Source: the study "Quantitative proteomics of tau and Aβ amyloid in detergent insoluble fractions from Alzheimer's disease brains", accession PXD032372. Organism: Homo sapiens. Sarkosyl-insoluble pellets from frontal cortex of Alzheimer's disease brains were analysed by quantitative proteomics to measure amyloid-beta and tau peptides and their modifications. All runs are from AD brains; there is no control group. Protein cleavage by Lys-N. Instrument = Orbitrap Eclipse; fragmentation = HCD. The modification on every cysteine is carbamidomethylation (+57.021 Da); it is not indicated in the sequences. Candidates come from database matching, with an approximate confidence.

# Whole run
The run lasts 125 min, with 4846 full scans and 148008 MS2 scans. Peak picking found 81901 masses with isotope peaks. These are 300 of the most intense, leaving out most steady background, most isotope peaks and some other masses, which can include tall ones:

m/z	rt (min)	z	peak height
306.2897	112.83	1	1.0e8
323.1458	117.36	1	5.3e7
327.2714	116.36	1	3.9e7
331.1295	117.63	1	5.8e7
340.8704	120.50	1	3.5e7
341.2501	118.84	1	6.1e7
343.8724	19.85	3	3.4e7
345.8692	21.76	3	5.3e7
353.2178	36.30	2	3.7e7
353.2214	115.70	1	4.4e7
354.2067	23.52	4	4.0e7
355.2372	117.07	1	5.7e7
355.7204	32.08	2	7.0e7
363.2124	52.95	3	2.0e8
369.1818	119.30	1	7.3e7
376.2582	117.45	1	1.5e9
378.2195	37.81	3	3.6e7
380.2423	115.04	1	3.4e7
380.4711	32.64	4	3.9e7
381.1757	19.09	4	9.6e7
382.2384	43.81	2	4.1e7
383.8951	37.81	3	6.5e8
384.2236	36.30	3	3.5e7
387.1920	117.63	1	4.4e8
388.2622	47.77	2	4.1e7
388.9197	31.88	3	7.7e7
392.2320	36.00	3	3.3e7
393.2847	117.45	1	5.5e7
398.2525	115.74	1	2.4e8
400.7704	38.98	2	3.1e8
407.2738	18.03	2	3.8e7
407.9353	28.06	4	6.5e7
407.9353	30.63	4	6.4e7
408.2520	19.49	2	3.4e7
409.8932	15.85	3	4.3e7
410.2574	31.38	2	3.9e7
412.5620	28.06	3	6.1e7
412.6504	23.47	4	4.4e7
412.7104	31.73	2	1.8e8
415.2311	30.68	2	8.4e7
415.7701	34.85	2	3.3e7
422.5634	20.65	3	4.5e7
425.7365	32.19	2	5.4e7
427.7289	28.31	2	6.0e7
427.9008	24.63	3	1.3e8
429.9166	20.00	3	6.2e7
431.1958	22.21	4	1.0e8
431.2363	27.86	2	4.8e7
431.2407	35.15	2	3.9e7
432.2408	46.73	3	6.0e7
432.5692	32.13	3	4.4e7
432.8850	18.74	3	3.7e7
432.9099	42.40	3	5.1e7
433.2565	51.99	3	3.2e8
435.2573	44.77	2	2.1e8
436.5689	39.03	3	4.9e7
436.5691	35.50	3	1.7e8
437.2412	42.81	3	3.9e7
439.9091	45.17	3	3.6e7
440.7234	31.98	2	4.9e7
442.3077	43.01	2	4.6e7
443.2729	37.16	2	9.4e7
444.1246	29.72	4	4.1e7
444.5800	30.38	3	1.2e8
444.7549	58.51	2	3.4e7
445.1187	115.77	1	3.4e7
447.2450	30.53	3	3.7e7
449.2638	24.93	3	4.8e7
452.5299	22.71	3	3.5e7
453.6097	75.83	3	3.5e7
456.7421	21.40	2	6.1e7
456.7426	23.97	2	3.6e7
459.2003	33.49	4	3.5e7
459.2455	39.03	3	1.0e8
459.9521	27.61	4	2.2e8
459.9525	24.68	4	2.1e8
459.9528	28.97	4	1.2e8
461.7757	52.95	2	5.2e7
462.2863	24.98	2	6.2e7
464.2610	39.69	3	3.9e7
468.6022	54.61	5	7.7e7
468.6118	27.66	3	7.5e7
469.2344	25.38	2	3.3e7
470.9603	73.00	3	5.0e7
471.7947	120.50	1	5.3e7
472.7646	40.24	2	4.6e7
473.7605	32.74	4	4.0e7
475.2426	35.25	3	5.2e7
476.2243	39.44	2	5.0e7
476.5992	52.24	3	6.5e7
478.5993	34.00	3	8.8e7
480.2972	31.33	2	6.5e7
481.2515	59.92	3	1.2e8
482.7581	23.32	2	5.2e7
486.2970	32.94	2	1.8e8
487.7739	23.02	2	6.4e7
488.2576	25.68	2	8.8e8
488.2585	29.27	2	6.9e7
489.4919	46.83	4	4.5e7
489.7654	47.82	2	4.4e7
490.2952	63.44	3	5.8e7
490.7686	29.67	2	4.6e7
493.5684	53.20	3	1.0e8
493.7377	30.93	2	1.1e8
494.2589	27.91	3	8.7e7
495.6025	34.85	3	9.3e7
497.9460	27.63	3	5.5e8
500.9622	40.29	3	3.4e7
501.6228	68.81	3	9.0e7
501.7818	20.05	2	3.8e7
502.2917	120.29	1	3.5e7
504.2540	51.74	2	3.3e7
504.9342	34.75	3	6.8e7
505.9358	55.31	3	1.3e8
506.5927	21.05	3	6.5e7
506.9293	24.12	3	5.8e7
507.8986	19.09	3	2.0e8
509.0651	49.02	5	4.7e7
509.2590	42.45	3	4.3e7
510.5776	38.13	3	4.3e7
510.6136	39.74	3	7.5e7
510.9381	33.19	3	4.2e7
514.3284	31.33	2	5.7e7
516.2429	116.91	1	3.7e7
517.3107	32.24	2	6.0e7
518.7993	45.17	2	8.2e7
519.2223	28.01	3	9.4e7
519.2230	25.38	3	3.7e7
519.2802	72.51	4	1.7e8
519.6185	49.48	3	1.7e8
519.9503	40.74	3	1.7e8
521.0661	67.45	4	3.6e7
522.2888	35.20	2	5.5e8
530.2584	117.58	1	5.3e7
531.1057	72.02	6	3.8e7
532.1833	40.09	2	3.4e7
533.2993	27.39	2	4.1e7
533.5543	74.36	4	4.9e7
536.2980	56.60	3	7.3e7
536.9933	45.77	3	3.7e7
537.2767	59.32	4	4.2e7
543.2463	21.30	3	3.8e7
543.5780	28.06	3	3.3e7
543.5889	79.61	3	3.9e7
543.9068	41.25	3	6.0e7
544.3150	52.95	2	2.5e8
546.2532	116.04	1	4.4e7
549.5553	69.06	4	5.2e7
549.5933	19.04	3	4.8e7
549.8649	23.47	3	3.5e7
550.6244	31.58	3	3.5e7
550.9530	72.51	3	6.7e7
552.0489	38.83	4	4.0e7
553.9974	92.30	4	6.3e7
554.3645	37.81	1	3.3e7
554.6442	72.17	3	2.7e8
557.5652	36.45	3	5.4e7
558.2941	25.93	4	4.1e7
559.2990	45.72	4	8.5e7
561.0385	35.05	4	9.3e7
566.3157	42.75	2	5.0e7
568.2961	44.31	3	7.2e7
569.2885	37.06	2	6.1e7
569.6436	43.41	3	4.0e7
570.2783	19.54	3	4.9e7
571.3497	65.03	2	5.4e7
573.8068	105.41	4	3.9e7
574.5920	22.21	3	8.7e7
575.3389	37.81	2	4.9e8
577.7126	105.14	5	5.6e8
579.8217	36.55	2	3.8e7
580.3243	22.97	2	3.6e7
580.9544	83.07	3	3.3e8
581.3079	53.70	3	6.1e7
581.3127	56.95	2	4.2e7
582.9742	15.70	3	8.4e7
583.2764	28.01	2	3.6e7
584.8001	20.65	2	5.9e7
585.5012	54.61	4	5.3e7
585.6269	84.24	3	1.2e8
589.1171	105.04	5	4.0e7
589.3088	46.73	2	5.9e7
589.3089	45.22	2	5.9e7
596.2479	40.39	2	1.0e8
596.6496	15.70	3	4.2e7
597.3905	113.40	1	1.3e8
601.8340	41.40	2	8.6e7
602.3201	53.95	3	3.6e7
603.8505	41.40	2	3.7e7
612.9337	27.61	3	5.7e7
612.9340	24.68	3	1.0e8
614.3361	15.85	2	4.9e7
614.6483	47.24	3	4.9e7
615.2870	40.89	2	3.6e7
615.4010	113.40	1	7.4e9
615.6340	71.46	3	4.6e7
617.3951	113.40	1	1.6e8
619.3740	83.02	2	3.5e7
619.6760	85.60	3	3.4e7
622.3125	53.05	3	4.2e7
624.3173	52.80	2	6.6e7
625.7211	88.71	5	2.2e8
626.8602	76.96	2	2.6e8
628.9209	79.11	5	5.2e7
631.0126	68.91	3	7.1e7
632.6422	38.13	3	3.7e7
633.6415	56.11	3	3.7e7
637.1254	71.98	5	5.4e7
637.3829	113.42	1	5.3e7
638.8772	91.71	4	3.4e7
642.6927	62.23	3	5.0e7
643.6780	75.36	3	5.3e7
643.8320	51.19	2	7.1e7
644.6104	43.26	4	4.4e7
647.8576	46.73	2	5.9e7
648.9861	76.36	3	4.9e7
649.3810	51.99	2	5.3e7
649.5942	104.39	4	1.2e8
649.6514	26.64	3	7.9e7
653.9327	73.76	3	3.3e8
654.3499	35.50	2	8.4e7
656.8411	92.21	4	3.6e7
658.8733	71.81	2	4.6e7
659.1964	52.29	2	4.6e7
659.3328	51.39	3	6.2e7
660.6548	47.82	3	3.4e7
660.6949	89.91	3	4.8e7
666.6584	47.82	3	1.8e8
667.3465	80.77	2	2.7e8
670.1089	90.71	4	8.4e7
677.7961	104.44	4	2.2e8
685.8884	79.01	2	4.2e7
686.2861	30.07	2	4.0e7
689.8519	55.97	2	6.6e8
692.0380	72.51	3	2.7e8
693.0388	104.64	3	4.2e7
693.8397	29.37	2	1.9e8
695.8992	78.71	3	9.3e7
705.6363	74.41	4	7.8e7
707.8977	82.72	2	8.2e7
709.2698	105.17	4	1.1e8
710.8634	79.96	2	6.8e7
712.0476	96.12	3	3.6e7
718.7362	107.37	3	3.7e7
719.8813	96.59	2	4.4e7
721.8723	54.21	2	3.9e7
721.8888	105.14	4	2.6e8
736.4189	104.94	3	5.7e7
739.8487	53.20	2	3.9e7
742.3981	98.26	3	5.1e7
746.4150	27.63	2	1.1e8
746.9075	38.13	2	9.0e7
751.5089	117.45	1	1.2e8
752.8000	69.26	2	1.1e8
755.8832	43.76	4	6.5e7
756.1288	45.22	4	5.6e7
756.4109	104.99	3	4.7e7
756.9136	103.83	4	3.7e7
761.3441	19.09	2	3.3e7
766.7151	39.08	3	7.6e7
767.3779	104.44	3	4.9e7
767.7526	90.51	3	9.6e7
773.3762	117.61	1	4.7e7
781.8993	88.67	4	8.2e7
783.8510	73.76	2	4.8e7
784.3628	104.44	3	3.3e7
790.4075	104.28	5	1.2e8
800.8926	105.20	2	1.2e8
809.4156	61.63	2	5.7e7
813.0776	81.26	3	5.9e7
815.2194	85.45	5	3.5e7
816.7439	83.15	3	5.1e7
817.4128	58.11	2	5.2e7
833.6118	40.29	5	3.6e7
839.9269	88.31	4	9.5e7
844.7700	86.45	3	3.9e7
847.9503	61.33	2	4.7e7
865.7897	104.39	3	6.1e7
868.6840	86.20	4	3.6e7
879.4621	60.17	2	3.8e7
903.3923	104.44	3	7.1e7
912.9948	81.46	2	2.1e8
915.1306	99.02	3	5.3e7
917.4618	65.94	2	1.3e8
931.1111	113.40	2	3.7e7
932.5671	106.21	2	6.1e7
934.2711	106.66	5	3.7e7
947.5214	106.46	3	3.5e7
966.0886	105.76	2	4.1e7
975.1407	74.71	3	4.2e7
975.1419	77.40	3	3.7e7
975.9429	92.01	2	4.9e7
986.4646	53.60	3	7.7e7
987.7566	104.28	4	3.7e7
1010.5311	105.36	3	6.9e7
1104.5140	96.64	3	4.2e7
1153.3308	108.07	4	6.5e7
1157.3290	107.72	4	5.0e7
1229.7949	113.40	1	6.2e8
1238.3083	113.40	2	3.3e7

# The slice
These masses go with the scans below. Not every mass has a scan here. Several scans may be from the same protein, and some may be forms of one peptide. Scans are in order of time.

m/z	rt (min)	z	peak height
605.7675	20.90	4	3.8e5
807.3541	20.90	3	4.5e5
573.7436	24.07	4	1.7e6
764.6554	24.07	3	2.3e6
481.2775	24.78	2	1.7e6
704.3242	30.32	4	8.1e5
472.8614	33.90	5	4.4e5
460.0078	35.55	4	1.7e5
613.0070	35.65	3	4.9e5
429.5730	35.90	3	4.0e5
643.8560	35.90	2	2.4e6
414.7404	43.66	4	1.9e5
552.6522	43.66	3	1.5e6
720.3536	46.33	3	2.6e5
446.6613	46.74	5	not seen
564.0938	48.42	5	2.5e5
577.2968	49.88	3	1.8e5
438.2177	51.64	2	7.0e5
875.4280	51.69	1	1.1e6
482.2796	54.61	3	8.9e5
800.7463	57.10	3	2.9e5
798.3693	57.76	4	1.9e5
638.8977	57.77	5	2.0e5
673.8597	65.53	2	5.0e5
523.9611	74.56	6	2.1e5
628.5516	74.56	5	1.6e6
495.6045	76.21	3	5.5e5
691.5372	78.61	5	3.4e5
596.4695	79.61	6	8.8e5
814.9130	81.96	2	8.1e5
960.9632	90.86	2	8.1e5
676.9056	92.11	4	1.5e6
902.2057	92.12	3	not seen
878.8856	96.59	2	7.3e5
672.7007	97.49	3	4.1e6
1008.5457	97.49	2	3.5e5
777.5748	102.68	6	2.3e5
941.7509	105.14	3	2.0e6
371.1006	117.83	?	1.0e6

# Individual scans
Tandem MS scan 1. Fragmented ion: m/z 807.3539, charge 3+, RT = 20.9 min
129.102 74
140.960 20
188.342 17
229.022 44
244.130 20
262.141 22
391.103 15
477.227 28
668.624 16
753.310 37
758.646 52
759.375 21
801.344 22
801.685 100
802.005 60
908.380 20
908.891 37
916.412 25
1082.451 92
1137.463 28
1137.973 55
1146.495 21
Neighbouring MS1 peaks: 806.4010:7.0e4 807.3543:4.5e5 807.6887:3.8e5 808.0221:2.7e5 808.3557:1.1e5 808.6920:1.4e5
Leading candidate: KQGCDCECLGGGRISHQSQDK, very likely, 90%
Protein: 14 kDa phosphohistidine phosphatase (PHPT1, Q9NRX4)
Labelled peaks: {"y2 +DK": 262.141, "y4 +SQ": 477.227, "y16^2": 916.412, "y19^2 +GCD": 1082.451, "y20^2 +Q": 1146.495, "b16^2": 908.380, "b20^2": 1137.463, "y1-18": 129.102, "y2-18": 244.130, "y20-17^2": 1137.973, "p-18^3": 801.344, "p-17^3": 801.685}

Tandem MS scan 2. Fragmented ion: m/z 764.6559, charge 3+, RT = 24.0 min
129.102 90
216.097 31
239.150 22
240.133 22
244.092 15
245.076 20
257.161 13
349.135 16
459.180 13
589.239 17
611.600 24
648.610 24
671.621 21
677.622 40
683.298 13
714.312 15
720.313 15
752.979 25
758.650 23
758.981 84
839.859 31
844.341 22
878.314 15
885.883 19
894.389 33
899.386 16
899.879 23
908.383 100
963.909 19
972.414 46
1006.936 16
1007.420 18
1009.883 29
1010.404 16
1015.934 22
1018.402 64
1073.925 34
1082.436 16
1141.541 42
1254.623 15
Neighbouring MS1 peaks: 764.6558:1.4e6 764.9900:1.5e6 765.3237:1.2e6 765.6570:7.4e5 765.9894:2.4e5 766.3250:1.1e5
Relative to scan 1, the neutral mass is about 128.09 Da lighter. Shared peaks include that scan's b16^2. Moved by the same mass, divided by the ion's charge: that scan's y4 to 349.135 (y3 here), y19^2 to 1018.402 (y18^2 here), y20^2 to 1082.436 (y19^2 here).
Leading candidate: KQGCDCECLGGGRISHQSQD, near certain, 99%
Protein: 14 kDa phosphohistidine phosphatase (PHPT1, Q9NRX4)
Labelled peaks: {"y3 +SQD": 349.135, "y11": 1141.541, "y12 +L": 1254.623, "y18^2": 1018.402, "y19^2 +Q": 1082.436, "b2 +KQ": 257.161, "b5 +GCD": 589.239, "b7 +CE": 878.314, "b15^2": 839.859, "b16^2 +H": 908.383, "b17^2 +Q": 972.414, "b18^2 +S": 1015.934, "y2-18": 244.092, "y2-17": 245.076, "y4-18": 459.180, "y18-17^2": 1009.883, "y19-17^2": 1073.925, "b2-18": 239.150, "b2-17": 240.133, "b16-18^2": 899.386, "b16-17^2": 899.879, "b17-17^2": 963.909, "b18-18^2": 1006.936, "b18-17^2": 1007.420, "p-18^3": 758.650, "p-17^3": 758.981, "QS internal": 216.097}

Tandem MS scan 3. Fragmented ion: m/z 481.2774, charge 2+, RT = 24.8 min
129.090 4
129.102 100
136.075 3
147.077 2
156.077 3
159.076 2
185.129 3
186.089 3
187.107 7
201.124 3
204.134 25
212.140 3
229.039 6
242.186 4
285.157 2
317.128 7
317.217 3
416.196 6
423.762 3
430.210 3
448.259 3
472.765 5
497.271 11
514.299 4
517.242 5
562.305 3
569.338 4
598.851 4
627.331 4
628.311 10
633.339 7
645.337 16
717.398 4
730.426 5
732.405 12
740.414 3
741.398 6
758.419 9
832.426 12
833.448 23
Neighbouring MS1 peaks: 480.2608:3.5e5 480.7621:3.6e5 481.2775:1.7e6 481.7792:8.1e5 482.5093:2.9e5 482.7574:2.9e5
Leading candidate: KTVANMIKG, near certain, 99%
Protein: S-phase kinase-associated protein 1 (SKP1, P63208)
Labelled peaks: {"y2 +KG": 204.134, "y3 +I": 317.217, "y4 +M": 448.259, "y5 +N": 562.305, "y6 +A": 633.339, "y7 +V": 732.405, "y8 +T": 833.448, "b5": 514.299, "b6 +M": 645.337, "b7 +I": 758.419, "y2-17": 187.107, "b2-18": 212.140, "b5-17": 497.271, "b6-18": 627.331, "b6-17": 628.311, "b7-18": 740.414, "b7-17": 741.398, "a7": 730.426, "p-17^2": 472.765, "AN internal": 186.089, "TV internal": 201.124, "IK internal": 242.186, "VAN internal": 285.157, "ANM internal": 317.128, "VANM internal": 416.196, "ANMI internal": 430.210}

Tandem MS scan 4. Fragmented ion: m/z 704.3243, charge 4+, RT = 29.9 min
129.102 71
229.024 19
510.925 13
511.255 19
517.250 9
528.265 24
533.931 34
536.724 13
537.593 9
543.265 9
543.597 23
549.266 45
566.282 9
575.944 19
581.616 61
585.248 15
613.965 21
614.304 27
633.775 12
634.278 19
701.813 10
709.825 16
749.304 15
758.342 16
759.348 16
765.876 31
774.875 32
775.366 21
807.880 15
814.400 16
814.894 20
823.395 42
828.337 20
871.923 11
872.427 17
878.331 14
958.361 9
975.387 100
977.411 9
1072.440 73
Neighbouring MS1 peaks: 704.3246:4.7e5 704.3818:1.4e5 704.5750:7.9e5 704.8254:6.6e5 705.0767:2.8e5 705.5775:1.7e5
Leading candidate: KVIQWCTHHKDDPPPPEDDENKE, very likely, 90%
Protein: S-phase kinase-associated protein 1 (SKP1, P63208)
Labelled peaks: {"y7": 878.331, "y8 +P": 975.387, "y9 +P": 1072.440, "y9^2": 536.724, "y10^2 +P": 585.248, "y11^2 +P": 633.775, "b12^2": 774.875, "b13^2 +P": 823.395, "b13^3": 549.266, "b14^2 +P": 871.923, "b14^3": 581.616, "b15^3 +P": 613.965, "y8-17": 958.361, "b13-18^2": 814.400, "b15^3 iso1": 614.304, "b14^2 iso1": 872.427}

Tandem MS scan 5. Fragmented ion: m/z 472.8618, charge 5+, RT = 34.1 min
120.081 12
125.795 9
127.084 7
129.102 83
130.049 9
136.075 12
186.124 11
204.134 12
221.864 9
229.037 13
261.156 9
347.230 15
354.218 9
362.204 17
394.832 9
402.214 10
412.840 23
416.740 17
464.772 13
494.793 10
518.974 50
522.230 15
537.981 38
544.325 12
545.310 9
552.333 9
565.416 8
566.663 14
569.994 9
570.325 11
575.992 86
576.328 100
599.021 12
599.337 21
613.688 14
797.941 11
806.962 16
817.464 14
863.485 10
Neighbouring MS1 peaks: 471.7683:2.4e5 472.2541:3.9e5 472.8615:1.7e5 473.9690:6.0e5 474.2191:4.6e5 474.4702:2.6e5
Leading candidate: KRLTERSRVITVDGNICTGKG, very likely, 90%
Protein: NADH dehydrogenase [ubiquinone] 1 alpha subcomplex subunit 10, mitochondrial (NDUFA10, O95299)
Labelled peaks: {"y2 +KG": 204.134, "y3 +G": 261.156, "y4 +T": 362.204, "y5 +C": 522.230, "b13^3": 518.974, "b14^3 +G": 537.981, "b15^2 +N": 863.485, "b15^3": 575.992, "b16^3 +I": 613.688, "y2-18": 186.124, "b15^3 iso1": 576.328}

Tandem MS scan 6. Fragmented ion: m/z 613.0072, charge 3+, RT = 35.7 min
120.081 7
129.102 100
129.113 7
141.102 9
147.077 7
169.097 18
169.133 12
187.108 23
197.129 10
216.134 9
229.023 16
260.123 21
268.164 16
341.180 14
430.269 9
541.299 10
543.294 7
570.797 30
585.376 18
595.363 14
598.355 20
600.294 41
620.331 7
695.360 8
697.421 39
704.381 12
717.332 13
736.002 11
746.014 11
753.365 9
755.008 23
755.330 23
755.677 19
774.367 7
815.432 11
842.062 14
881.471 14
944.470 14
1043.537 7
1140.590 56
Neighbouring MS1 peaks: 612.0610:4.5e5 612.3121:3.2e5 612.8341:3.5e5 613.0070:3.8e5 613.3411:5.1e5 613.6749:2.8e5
Leading candidate: KSLTPAVPVESKPDKPSG, near certain, 99%
Protein: Calpastatin (CAST, P20810)
Labelled peaks: {"y3 +PSG": 260.123, "y6 +PDK": 600.294, "y8 +SK": 815.432, "y9 +E": 944.470, "y10 +V": 1043.537, "y11 +P": 1140.590, "y11^2": 570.797, "y12^2 +V": 620.331, "y14^2 +PA": 704.381, "y16^3 +LT": 541.299, "b2 +KS": 216.134, "b4 +LT": 430.269, "b6 +PA": 598.355, "b7 +V": 697.421, "y14-18^2": 695.360, "PAV internal": 268.164, "KPD internal": 341.180}

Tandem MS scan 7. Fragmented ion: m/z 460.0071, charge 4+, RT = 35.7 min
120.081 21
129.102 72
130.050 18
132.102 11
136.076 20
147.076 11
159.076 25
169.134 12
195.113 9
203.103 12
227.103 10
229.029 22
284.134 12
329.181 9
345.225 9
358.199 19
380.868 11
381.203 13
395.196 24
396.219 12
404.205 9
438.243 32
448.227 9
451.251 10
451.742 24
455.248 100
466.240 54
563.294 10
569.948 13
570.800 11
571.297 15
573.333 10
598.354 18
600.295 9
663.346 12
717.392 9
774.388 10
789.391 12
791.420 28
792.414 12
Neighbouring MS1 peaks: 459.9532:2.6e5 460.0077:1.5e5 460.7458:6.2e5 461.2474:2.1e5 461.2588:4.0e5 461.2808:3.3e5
Same neutral mass as scan 6, in a different charge state and at about the same time. The peaks in common include scan 6's b6, y6 and y11^2.
Leading candidate: KSLTPAVPVESKPDKPSG, toss-up, 60%
Protein: Calpastatin (CAST, P20810), if the peptide is right
Labelled peaks: {"y6": 600.295, "y11^2": 570.800, "y11^3": 380.868, "b6": 598.354, "y11^3 iso1": 381.203, "y11^2 iso1": 571.297}

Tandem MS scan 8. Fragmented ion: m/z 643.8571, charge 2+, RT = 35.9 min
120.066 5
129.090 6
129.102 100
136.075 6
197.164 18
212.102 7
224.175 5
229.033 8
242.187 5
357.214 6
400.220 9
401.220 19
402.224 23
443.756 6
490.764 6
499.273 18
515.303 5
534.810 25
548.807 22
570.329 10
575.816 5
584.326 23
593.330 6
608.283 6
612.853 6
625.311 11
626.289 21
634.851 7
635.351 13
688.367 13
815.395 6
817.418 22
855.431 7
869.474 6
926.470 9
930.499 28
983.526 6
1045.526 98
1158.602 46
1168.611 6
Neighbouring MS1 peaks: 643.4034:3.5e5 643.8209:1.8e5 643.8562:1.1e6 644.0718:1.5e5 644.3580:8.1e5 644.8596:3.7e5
Leading candidate: KIDLENRQVAT, near certain, 99%
Protein: Ras-related protein Rab-7a (RAB7A, P51149)
Labelled peaks: {"y1 +T": 120.066, "y6": 688.367, "y7 +E": 817.418, "y8 +L": 930.499, "y9 +D": 1045.526, "y10 +I": 1158.602, "b2 +KI": 242.187, "b3 +D": 357.214, "b7": 869.474, "b8^2 +Q": 499.273, "b9^2 +V": 548.807, "b10^2 +A": 584.326, "y4-18": 400.220, "b2-18": 224.175, "b8-17^2": 490.764, "b10-17^2": 575.816, "p-18^2": 634.851, "p-17^2": 635.351}

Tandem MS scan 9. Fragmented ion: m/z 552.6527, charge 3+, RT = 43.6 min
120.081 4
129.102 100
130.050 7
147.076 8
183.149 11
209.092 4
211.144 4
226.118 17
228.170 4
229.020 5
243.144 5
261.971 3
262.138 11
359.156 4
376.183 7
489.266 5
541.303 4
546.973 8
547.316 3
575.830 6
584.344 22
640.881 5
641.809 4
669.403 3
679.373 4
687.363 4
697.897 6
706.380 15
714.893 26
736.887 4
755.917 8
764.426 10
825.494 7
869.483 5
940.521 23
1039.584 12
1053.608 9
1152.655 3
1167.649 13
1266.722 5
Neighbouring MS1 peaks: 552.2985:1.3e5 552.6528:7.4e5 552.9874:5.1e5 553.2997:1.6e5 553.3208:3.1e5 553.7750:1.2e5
Leading candidate: KVAGASRIIGVDINKD, very likely, 90%
Protein: Alcohol dehydrogenase class-3 (ADH5, P11766)
Labelled peaks: {"y2 +KD": 262.138, "y3 +N": 376.183, "y4 +I": 489.266, "y13^2": 679.373, "y14^2 +A": 714.893, "y15^2 +V": 764.426, "b2 +KV": 228.170, "b12^2": 584.344, "b13^2 +I": 640.881, "y3-17": 359.156, "y14-17^2": 706.380, "y15-17^2": 755.917, "b2-17": 211.144, "b12-17^2": 575.830, "p-17^3": 546.973}

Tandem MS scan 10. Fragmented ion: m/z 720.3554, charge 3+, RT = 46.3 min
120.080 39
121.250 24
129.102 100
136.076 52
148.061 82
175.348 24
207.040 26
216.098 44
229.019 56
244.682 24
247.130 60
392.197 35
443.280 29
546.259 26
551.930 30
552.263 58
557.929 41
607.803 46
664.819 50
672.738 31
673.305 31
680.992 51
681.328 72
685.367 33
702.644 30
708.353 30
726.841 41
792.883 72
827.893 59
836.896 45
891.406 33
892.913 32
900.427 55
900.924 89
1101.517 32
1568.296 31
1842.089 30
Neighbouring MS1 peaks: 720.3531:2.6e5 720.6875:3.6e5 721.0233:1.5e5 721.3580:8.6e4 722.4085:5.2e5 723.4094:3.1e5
Leading candidate: KQLDDKDEEINQQSQLVE, very likely, 90%
Protein: Kinesin-1 heavy chain (KIF5B, P33176)
Labelled peaks: {"y1 +E": 148.061, "y2 +V": 247.130, "b9": 1101.517, "b10^2 +I": 607.803, "b11^2 +N": 664.819, "b13^2 +QQ": 792.883, "b15^2 +SQ": 900.427, "b2-18^2": 120.080, "b14-17^2": 827.893, "b15^2 iso1": 900.924}

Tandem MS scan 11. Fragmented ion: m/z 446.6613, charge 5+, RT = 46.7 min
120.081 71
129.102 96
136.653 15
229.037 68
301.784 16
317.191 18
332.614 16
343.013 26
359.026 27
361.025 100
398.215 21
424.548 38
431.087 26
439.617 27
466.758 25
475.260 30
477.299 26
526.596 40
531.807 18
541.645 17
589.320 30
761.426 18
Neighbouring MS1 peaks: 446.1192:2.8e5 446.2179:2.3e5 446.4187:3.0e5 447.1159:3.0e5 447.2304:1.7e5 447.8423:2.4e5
Leading candidate: KVAGASRIIGVDINKDKFARA, very likely, 90%
Protein: Alcohol dehydrogenase class-3 (ADH5, P11766)
Labelled peaks: {"y3 +ARA": 317.191, "y8^2": 475.260, "y9^2 +I": 531.807, "y10^2 +D": 589.320, "b10^2": 477.299, "immonium F": 120.081}

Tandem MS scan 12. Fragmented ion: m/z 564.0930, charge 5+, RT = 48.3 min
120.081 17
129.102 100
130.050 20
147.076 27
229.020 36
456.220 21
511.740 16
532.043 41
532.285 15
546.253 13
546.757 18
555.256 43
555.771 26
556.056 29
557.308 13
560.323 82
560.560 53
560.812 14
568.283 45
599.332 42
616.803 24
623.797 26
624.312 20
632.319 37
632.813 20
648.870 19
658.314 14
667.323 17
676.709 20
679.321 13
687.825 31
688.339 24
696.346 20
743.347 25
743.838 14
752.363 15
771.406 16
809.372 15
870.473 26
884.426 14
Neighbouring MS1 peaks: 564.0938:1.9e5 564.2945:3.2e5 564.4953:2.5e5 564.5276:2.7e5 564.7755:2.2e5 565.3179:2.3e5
Leading candidate: KVQTANEVKQAVEQQIQSHRETHQ, very likely, 90%
Protein: Kinesin-1 heavy chain (KIF5B, P33176)
Labelled peaks: {"y1 +Q": 147.076, "y8^2": 511.740, "y9^2 +I": 568.283, "y10^2 +Q": 632.319, "y11^2 +Q": 696.346, "b7": 771.406, "b8 +V": 870.473, "b11^2 +KQA": 599.332, "b12^2 +V": 648.870, "y1-17": 130.050, "y10-17^2": 623.797, "y11-17^2": 687.825, "y12-17^2": 752.363}

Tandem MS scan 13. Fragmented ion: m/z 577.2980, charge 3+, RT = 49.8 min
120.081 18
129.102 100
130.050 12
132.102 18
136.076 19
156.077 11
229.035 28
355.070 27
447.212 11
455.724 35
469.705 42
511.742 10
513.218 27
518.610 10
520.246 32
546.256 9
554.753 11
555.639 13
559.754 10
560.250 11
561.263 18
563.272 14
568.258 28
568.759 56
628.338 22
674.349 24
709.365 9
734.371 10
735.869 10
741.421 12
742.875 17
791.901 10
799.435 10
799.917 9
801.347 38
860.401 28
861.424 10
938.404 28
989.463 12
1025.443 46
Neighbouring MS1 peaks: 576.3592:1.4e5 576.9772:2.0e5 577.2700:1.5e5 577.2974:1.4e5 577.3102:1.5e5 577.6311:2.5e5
Leading candidate: KSQVNALEGELEEQR, very likely, 90%
Protein: Huntingtin-interacting protein 1-related protein (HIP1R, O75146)
Labelled peaks: {"y4": 561.263, "y5 +L": 674.349, "y7 +GE": 860.401, "y8 +E": 989.463, "b6": 628.338, "b7 +L": 741.421, "b10-17^2": 520.246}

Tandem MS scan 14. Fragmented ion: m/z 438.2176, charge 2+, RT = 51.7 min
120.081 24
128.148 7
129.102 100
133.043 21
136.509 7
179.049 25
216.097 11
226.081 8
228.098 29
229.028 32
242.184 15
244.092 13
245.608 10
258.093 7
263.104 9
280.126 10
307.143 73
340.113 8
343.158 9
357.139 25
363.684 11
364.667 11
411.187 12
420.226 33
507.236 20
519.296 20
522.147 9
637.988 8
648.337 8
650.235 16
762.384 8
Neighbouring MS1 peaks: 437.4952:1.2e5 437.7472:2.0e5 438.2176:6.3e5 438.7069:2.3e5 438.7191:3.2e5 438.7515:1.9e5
Leading candidate: [Acetyl]-ANEVIKC, near certain, 99%
Protein: Alcohol dehydrogenase class-3 (ADH5, P11766)
Labelled peaks: {"y1 +C": 179.049, "y2 +K": 307.143, "y3 +I": 420.226, "y4 +V": 519.296, "y5 +E": 648.337, "y6 +N": 762.384, "b2 +[Acetyl]-AN": 228.098, "b3 +E": 357.139, "b3-17": 340.113, "NEV internal": 343.158, "immonium C(cam)": 133.043}

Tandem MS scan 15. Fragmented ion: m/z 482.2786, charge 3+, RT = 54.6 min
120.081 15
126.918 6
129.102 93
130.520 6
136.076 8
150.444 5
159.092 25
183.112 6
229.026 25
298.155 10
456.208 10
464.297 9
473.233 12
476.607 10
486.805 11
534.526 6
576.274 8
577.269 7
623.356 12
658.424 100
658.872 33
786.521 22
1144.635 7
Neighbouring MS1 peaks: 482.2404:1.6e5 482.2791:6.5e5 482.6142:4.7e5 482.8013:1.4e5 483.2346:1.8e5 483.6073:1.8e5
Leading candidate: KATGDWKGLRITV, near certain, 99%
Protein: Large ribosomal subunit protein uL11 (RPL12, P30050)
Labelled peaks: {"y6": 658.424, "y7 +K": 786.521, "y8^2 +W": 486.805, "y10 +GD": 1144.635, "y11^2 +T": 623.356, "y12^2 +A": 658.872, "b5": 473.233, "b2-17": 183.112, "b5-17": 456.208, "p-17^3": 476.607, "immonium W": 159.092}

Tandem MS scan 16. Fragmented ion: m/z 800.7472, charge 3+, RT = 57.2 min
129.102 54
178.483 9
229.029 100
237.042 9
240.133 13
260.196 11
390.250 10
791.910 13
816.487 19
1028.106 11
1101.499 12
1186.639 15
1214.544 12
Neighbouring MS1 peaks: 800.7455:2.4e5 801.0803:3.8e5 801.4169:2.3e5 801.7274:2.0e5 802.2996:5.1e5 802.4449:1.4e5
Leading candidate: KQLDDKDEEINQQSQLVEKL, toss-up, 60%
Protein: Kinesin-1 heavy chain (KIF5B, P33176), if the peptide is right
Labelled peaks: {"y2 +KL": 260.196, "y7": 816.487, "y10 +NQQ": 1186.639, "b9": 1101.499, "b2-17": 240.133}

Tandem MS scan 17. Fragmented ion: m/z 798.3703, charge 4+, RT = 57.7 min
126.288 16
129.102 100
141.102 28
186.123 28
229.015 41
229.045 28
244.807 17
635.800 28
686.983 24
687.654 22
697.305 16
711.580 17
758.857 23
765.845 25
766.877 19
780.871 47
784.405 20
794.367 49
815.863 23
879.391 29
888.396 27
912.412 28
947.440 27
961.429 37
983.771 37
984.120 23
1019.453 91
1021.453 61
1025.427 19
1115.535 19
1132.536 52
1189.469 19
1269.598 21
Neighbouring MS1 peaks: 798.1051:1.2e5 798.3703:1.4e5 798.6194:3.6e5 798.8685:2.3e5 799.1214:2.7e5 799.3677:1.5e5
Leading candidate: KNNVVGRLCNECADGSFHLSTRNPDGCL, very likely, 90%
Protein: Basement membrane-specific heparan sulfate proteoglycan core protein (HSPG2, P98160)
Labelled peaks: {"y9": 1019.453, "y10 +L": 1132.536, "y11 +H": 1269.598, "y14^2 +GSF": 780.871, "y23^3": 879.391, "y24^3 +V": 912.412, "y27^3 +NNV": 1021.453, "b14^2": 815.863, "b17^2 +GSF": 961.429, "b18^3 +H": 686.983, "y10-17": 1115.535}

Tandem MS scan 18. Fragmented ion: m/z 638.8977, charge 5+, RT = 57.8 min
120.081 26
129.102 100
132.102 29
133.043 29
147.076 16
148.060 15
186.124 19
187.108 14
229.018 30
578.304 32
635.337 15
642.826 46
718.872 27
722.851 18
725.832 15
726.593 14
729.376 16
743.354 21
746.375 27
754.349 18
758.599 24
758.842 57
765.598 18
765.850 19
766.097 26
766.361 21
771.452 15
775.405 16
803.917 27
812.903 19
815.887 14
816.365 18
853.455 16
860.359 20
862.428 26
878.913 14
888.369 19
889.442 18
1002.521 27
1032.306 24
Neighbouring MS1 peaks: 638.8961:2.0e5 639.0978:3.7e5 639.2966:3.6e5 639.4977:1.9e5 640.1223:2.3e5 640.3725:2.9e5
Leading candidate: KNNVVGRLCNECADGSFHLSTRNPDGCL, toss-up, 60%
Protein: Basement membrane-specific heparan sulfate proteoglycan core protein (HSPG2, P98160), if the peptide is right
Labelled peaks: {"y1 +L": 132.102, "b10^2": 578.304, "b11^2 +E": 642.826, "b12^2 +C": 722.851, "b14^2 +AD": 815.887, "y13-18^2": 743.354, "b16-18^2": 878.913, "immonium F": 120.081, "immonium C(cam)": 133.043}

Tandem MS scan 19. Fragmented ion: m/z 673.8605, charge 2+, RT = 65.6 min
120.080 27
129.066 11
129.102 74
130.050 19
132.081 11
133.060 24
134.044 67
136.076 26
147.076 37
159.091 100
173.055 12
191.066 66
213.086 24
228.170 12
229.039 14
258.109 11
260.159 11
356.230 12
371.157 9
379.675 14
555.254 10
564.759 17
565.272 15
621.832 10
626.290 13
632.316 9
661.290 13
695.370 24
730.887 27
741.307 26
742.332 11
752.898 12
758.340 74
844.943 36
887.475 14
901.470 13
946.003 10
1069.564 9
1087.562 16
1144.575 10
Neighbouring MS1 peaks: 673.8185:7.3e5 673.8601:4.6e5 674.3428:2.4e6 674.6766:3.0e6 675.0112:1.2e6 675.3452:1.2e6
Leading candidate: KSATLASIDAELQ, very likely, 85%
Protein: Kinesin-1 heavy chain (KIF5B, P33176)
Labelled peaks: {"y1 +Q": 147.076, "y2 +L": 260.159, "b9": 887.475, "b11 +AE": 1087.562, "y1-18": 129.066, "y1-17": 130.050, "b11-18": 1069.564}

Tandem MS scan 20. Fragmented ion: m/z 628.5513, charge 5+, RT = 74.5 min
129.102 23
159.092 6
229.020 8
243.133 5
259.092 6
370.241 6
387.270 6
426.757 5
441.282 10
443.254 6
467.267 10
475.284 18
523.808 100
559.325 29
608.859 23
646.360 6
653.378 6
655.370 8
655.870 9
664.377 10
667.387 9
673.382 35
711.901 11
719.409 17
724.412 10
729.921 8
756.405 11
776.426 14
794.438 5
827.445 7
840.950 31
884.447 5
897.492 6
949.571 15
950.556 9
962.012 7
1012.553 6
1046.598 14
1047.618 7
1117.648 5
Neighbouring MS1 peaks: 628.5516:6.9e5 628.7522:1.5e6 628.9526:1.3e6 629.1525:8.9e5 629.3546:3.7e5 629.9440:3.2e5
Leading candidate: KAAVAWEAGKPLSIEEIEVAPPKAHEVRI, near certain, 99%
Protein: Alcohol dehydrogenase class-3 (ADH5, P11766)
Labelled peaks: {"y3 +VRI": 387.270, "y5 +HE": 653.378, "y6 +A": 724.412, "y7^2 +K": 426.757, "y8 +P": 949.571, "y8^2": 475.284, "y9 +P": 1046.598, "y9^2": 523.808, "y10 +A": 1117.648, "y10^2": 559.325, "y11^2 +V": 608.859, "y12^2 +E": 673.382, "y13^2 +I": 729.921, "y14^2 +E": 794.438, "b4": 370.241, "b5 +A": 441.282, "b7 +WE": 756.405, "b8 +A": 827.445, "b9 +G": 884.447, "b10 +K": 1012.553, "b13^2 +PLS": 655.370, "b14^2 +I": 711.901, "b15^2 +E": 776.426, "b16^2 +E": 840.950, "b17^2 +I": 897.492, "b18^2 +E": 962.012, "y12-18^2": 664.377, "b13-18^2": 646.360, "IE internal": 243.133, "EE internal": 259.092, "immonium W": 159.092, "b13^2 iso1": 655.870}

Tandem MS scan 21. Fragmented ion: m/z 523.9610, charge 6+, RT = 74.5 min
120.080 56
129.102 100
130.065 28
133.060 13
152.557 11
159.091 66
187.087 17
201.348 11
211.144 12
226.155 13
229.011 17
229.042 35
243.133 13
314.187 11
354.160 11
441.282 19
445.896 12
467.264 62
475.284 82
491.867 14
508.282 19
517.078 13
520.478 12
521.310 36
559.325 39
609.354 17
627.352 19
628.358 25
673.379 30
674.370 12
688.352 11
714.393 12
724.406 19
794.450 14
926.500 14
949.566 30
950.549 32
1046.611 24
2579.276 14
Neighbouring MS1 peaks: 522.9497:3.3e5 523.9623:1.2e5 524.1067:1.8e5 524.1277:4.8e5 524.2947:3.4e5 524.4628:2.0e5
The same neutral mass as scan 20, at another charge and at about the same time. Recurring here: scan 20's b5, y6, y8, y8^2, y9, y10^2, y12^2 and y14^2.
Leading candidate: KAAVAWEAGKPLSIEEIEVAPPKAHEVRI, very likely, 90%
Protein: Alcohol dehydrogenase class-3 (ADH5, P11766)
Labelled peaks: {"y6": 724.406, "y8 +PK": 949.566, "y8^2": 475.284, "y9 +P": 1046.611, "y10^2 +A": 559.325, "y12^2 +EV": 673.379, "y14^2 +EI": 794.450, "b5": 441.282, "b6 +W": 627.352, "b6^2": 314.187, "b6-18": 609.354, "immonium W": 159.091}

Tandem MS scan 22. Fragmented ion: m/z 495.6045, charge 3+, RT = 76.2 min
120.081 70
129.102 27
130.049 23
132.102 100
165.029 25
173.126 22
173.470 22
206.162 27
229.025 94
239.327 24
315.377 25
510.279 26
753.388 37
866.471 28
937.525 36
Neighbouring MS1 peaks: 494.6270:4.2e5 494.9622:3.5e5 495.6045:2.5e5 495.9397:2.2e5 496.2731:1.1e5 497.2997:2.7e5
Leading candidate: KKYDAFLASESLI, very likely, 90%
Protein: Large ribosomal subunit protein uL1 (RPL10A, P62906)
Labelled peaks: {"y1 +I": 132.102, "b2^2 +KK": 129.102, "b6": 753.388, "b7 +L": 866.471, "b8 +A": 937.525, "immonium F": 120.081}

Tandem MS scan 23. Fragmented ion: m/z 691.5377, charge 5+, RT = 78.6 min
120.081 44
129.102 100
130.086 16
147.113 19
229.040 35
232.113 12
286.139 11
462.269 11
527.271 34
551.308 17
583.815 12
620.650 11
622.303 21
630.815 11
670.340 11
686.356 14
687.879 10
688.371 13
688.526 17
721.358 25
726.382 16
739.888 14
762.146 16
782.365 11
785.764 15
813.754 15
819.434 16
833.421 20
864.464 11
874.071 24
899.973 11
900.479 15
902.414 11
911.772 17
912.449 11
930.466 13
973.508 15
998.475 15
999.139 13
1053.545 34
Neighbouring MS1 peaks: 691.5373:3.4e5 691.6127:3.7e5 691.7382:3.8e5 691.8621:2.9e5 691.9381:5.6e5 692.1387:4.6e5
Leading candidate: KFSVCVLGDQQHCDEAKAVDIPHMDIEALK, very likely, 90%
Protein: Large ribosomal subunit protein uL1 (RPL10A, P62906)
Labelled peaks: {"y1 +K": 147.113, "y7": 819.434, "y9 +PH": 1053.545, "y9^2": 527.271, "y10^2 +I": 583.815, "y13^2 +AVD": 726.382, "y23^3": 874.071, "y24^3 +L": 911.772, "b4": 462.269, "b5 +C": 622.303, "b6 +V": 721.358, "y1-18": 129.102, "y1-17": 130.086, "LGD internal": 286.139, "immonium F": 120.081}

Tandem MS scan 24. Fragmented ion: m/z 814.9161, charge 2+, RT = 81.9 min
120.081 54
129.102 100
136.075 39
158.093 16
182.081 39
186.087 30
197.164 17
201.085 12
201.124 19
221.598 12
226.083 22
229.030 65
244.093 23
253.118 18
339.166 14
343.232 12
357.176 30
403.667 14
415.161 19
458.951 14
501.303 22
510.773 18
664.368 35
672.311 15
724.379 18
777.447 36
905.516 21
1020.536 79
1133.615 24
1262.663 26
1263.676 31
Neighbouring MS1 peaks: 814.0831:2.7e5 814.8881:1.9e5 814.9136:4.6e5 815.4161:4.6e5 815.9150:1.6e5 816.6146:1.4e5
Leading candidate: KITSAYLQDIENAY, very likely, 90%
Protein: NADH dehydrogenase [ubiquinone] 1 alpha subcomplex subunit 10, mitochondrial (NDUFA10, O95299)
Labelled peaks: {"y1 +Y": 182.081, "y2 +A": 253.118, "b3 +KIT": 343.232, "b5 +SA": 501.303, "b6 +Y": 664.368, "b7 +L": 777.447, "b8 +Q": 905.516, "b9 +D": 1020.536, "b9^2": 510.773, "b10 +I": 1133.615, "b11 +E": 1262.663, "b13^2 +NA": 724.379, "NA-28 internal": 158.093, "NA internal": 186.087, "QD internal": 244.093, "LQD internal": 357.176, "immonium Y": 136.075, "b11 iso1": 1263.676}

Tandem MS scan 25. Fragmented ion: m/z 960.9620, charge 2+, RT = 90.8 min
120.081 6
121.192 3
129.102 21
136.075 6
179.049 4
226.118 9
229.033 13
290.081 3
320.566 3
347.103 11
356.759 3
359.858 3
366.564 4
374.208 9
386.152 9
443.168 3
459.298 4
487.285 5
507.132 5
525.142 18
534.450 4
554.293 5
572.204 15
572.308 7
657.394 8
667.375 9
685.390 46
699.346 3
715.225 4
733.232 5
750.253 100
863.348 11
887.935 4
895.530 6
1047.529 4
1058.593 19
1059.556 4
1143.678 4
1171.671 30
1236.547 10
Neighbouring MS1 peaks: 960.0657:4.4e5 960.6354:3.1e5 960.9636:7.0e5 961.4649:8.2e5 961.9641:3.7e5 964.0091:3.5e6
Leading candidate: KAGDTVIPLYIPQCGEC, very likely, 90%
Protein: Alcohol dehydrogenase class-3 (ADH5, P11766)
Labelled peaks: {"y1 +C": 179.049, "y4 +CGE": 525.142, "y6 +PQ": 750.253, "y7 +I": 863.348, "y10 +PLY": 1236.547, "b6": 572.308, "b7 +I": 685.390, "b9 +PL": 895.530, "b10 +Y": 1058.593, "b11 +I": 1171.671, "y2-18": 290.081, "y3-18": 347.103, "y4-18": 507.132, "y6-17": 733.232, "b6-18": 554.293, "b7-18": 667.375, "a7": 657.394, "a11": 1143.678, "PQ internal": 226.118, "PLY internal": 374.208, "PQC internal": 386.152, "immonium Y": 136.075}

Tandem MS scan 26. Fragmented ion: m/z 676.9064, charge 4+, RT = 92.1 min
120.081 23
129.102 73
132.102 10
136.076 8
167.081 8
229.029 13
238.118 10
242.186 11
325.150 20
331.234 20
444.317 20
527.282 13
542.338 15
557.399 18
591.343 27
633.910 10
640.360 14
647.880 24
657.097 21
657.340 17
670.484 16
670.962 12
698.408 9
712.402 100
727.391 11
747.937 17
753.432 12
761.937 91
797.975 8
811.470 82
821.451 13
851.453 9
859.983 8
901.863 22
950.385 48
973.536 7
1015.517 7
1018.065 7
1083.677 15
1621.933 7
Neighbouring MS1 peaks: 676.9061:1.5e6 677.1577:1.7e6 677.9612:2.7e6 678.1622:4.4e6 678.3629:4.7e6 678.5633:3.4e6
Leading candidate: KLTIQNRQAQIEVVPSASALIIKAL, near certain, 99%
Protein: Large ribosomal subunit protein uL11 (RPL12, P30050)
Labelled peaks: {"y1 +L": 132.102, "y3 +KA": 331.234, "y4 +I": 444.317, "y5 +I": 557.399, "y6 +L": 670.484, "y11": 1083.677, "y11^2": 542.338, "b2 +KL": 242.186, "b6": 698.408, "b10^2": 591.343, "b11^2 +I": 647.880, "b12^2 +E": 712.402, "b13^2 +V": 761.937, "b14 +V": 1621.933, "b14^2": 811.470, "b19^2": 1018.065, "b13-17^2": 753.432, "b18-18^2": 973.536, "PSASAL internal": 527.282}

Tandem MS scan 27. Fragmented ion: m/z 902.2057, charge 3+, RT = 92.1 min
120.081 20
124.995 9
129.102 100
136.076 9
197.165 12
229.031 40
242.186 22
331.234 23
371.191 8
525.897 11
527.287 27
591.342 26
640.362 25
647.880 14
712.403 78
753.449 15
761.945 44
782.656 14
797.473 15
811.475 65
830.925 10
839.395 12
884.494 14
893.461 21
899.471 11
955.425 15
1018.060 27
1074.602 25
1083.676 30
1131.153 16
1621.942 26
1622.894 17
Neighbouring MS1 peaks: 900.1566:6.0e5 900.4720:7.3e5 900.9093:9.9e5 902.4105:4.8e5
Same neutral mass as scan 26, in a different charge state and at about the same time. The peaks in common include scan 26's b11^2, b12^2, b13^2, b14, b14^2, b19^2, y3 and y11.
Leading candidate: KLTIQNRQAQIEVVPSASALIIKAL, very likely, 90%
Protein: Large ribosomal subunit protein uL11 (RPL12, P30050)
Labelled peaks: {"y3 +KAL": 331.234, "y11": 1083.676, "b2 +KL": 242.186, "b10^2": 591.342, "b11^2 +I": 647.880, "b12^2 +E": 712.403, "b13^2 +V": 761.945, "b14 +V": 1621.942, "b14^2": 811.475, "b19^2": 1018.060, "b20^2 +L": 1074.602, "b21^2 +I": 1131.153, "QIE internal": 371.191}

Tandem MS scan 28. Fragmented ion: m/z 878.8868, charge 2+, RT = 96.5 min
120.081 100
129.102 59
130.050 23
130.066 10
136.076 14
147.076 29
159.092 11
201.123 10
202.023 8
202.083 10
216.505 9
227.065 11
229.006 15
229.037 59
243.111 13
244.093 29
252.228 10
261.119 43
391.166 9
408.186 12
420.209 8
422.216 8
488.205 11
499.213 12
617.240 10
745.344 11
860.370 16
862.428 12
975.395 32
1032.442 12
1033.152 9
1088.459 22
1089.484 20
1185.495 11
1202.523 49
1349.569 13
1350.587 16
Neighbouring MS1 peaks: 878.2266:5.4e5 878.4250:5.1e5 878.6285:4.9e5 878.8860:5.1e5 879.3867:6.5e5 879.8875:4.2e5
Leading candidate: KDASDDLDDLNFFNQ, near certain, 99%
Protein: Eukaryotic translation initiation factor 2 subunit 2 (EIF2S2, P20042)
Labelled peaks: {"y1 +Q": 147.076, "y2 +N": 261.119, "y3 +F": 408.186, "b7": 745.344, "b8 +D": 860.370, "b9 +D": 975.395, "b9^2": 488.205, "b10 +L": 1088.459, "b11 +N": 1202.523, "b12 +F": 1349.569, "y1-17": 130.050, "y2-18": 243.111, "y2-17": 244.093, "y3-17": 391.166, "b5-18": 499.213, "b11-17": 1185.495, "immonium F": 120.081}

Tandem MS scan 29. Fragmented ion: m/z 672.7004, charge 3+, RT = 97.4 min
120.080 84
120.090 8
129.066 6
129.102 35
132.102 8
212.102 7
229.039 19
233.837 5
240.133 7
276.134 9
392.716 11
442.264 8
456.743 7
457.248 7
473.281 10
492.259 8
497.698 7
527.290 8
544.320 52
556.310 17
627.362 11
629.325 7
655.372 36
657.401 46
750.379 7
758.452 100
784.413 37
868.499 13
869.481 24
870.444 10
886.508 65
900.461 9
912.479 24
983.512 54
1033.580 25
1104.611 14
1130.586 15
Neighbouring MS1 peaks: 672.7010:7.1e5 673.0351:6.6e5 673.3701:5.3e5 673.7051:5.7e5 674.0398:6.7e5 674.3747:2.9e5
Leading candidate: KEAINVEQAFQTIARNAL, near certain, 99%
Protein: Ras-related protein Rab-7a (RAB7A, P51149)
Labelled peaks: {"y1 +L": 132.102, "y4 +RNA": 473.281, "y5 +A": 544.320, "y6 +I": 657.401, "y7 +T": 758.452, "y8 +Q": 886.508, "y9 +F": 1033.580, "y10 +A": 1104.611, "b4": 442.264, "b5 +N": 556.310, "b6 +V": 655.372, "b7 +E": 784.413, "b7^2": 392.716, "b8 +Q": 912.479, "b8^2": 456.743, "b9 +A": 983.512, "b9^2": 492.259, "b10 +F": 1130.586, "y5-17": 527.290, "y8-18": 868.499, "y8-17": 869.481, "b2-18": 240.133, "FQ internal": 276.134, "immonium F": 120.080, "b8^2 iso1": 457.248}

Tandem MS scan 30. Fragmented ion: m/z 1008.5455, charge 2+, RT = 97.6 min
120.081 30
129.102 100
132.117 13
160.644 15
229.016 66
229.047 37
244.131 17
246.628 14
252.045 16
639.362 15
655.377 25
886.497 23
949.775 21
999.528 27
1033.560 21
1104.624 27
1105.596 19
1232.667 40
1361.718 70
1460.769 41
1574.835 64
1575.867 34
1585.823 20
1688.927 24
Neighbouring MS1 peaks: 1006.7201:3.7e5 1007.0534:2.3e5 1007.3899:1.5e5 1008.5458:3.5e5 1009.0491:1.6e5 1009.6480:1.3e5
Same neutral mass as scan 29, at another charge and at about the same time. Shared peaks include that scan's b6, y8, y9 and y10.
Leading candidate: KEAINVEQAFQTIARNAL, very likely, 90%
Protein: Ras-related protein Rab-7a (RAB7A, P51149)
Labelled peaks: {"y8": 886.497, "y9 +F": 1033.560, "y10 +A": 1104.624, "y11 +Q": 1232.667, "y12 +E": 1361.718, "y13 +V": 1460.769, "y14 +N": 1574.835, "b6": 655.377, "p-18^2": 999.528, "immonium F": 120.081}

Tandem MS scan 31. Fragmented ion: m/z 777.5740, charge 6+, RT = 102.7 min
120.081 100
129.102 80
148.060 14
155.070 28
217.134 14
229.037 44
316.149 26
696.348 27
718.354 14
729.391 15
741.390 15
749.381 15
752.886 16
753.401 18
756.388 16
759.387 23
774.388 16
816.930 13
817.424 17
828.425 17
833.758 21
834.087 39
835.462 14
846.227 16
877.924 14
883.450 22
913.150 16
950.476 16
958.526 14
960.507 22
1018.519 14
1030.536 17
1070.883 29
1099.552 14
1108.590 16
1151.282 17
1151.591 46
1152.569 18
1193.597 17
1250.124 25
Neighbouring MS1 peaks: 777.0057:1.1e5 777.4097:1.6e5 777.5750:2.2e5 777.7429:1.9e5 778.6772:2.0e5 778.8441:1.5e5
Leading candidate: KTLDSWRDEFLIQASPRDPENFPFVVLGNKIDLENRQVAT via the M+2 peak, toss-up, 60%
Protein: Ras-related protein Rab-7a (RAB7A, P51149), if the peptide is right
Labelled peaks: {"y7": 817.424, "y13^2": 729.391, "y15^2 +VL": 835.462, "y17^2 +FV": 958.526, "b11^2": 696.348, "b12^2 +I": 752.886, "b13^2 +Q": 816.930, "b21^2": 1250.124, "b21^3": 833.758, "p-17^6": 774.388, "LDS internal": 316.149, "immonium F": 120.081, "b21^3 iso1": 834.087}

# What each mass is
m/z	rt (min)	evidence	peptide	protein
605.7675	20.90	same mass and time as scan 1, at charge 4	KQGCDCECLGGGRISHQSQDK	PHPT1
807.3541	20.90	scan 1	KQGCDCECLGGGRISHQSQDK	PHPT1
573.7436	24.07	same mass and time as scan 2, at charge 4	KQGCDCECLGGGRISHQSQD	PHPT1
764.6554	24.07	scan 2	KQGCDCECLGGGRISHQSQD	PHPT1
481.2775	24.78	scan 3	KTVANMIKG	SKP1
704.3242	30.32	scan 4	KVIQWCTHHKDDPPPPEDDENKE	SKP1
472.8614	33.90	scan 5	KRLTERSRVITVDGNICTGKG	NDUFA10
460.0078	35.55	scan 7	KSLTPAVPVESKPDKPSG (uncertain)	CAST, if the peptide is right
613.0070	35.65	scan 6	KSLTPAVPVESKPDKPSG	CAST
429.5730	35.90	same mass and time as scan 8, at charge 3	KIDLENRQVAT	RAB7A
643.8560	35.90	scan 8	KIDLENRQVAT	RAB7A
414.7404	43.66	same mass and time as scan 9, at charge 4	KVAGASRIIGVDINKD	ADH5
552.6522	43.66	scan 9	KVAGASRIIGVDINKD	ADH5
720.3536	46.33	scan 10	KQLDDKDEEINQQSQLVE	KIF5B
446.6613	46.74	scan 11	KVAGASRIIGVDINKDKFARA	ADH5
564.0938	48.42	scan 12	KVQTANEVKQAVEQQIQSHRETHQ	KIF5B
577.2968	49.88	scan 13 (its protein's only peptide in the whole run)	KSQVNALEGELEEQR	HIP1R (rests on one peptide)
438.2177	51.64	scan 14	[Acetyl]-ANEVIKC	ADH5
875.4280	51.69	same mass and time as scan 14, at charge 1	[Acetyl]-ANEVIKC	ADH5
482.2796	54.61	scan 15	KATGDWKGLRITV	RPL12
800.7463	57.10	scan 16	KQLDDKDEEINQQSQLVEKL (uncertain)	KIF5B, if the peptide is right
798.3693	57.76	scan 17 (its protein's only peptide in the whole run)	KNNVVGRLCNECADGSFHLSTRNPDGCL	HSPG2 (rests on one peptide)
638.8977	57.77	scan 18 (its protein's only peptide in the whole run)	KNNVVGRLCNECADGSFHLSTRNPDGCL (uncertain)	HSPG2, if the peptide is right (rests on one peptide)
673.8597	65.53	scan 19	KSATLASIDAELQ	KIF5B
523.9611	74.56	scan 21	KAAVAWEAGKPLSIEEIEVAPPKAHEVRI	ADH5
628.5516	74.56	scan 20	KAAVAWEAGKPLSIEEIEVAPPKAHEVRI	ADH5
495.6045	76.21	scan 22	KKYDAFLASESLI	RPL10A
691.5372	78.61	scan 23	KFSVCVLGDQQHCDEAKAVDIPHMDIEALK	RPL10A
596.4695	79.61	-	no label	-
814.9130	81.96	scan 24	KITSAYLQDIENAY	NDUFA10
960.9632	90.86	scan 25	KAGDTVIPLYIPQCGEC	ADH5
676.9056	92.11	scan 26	KLTIQNRQAQIEVVPSASALIIKAL	RPL12
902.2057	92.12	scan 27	KLTIQNRQAQIEVVPSASALIIKAL	RPL12
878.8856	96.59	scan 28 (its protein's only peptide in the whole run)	KDASDDLDDLNFFNQ	EIF2S2 (rests on one peptide)
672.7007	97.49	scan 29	KEAINVEQAFQTIARNAL	RAB7A
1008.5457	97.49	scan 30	KEAINVEQAFQTIARNAL	RAB7A
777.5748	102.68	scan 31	KTLDSWRDEFLIQASPRDPENFPFVVLGNKIDLENRQVAT via the M+2 peak (uncertain)	RAB7A, if the peptide is right
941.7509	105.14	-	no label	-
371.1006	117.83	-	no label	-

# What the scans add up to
- Scans 1 and 2: 2 peptides of 14 kDa phosphohistidine phosphatase (PHPT1, Q9NRX4). These scans cover residues 66-86 of its 125 residues.
- Scans 3 and 4: 2 peptides of S-phase kinase-associated protein 1 (SKP1, P63208). These scans cover residues 57-79 and 121-129 of its 163 residues.
- Scans 5 and 24: 2 peptides of NADH dehydrogenase [ubiquinone] 1 alpha subcomplex subunit 10, mitochondrial (NDUFA10, O95299). These scans cover residues 51-71 and 228-241 of its 355 residues.
- Scans 8, 29 and 30: 2 peptides of Ras-related protein Rab-7a (RAB7A, P51149). These scans cover residues 126-136 and 157-174 of its 207 residues. Scan 31 may belong here too.
- Scans 9, 11, 14, 20, 21 and 25: 5 peptides of Alcohol dehydrogenase class-3 (ADH5, P11766). These scans cover residues 2-37, 84-100 and 212-232 of its 374 residues.
- Scans 10, 12 and 19: 3 peptides of Kinesin-1 heavy chain (KIF5B, P33176). These scans cover residues 430-447, 526-538 and 690-713 of its 963 residues. Scan 16 may belong here too.
- Scans 15, 26 and 27: 2 peptides of Large ribosomal subunit protein uL11 (RPL12, P30050). These scans cover residues 48-85 of its 165 residues.
- Scans 22 and 23: 2 peptides of Large ribosomal subunit protein uL1 (RPL10A, P62906). These scans cover residues 62-91 and 105-117 of its 217 residues.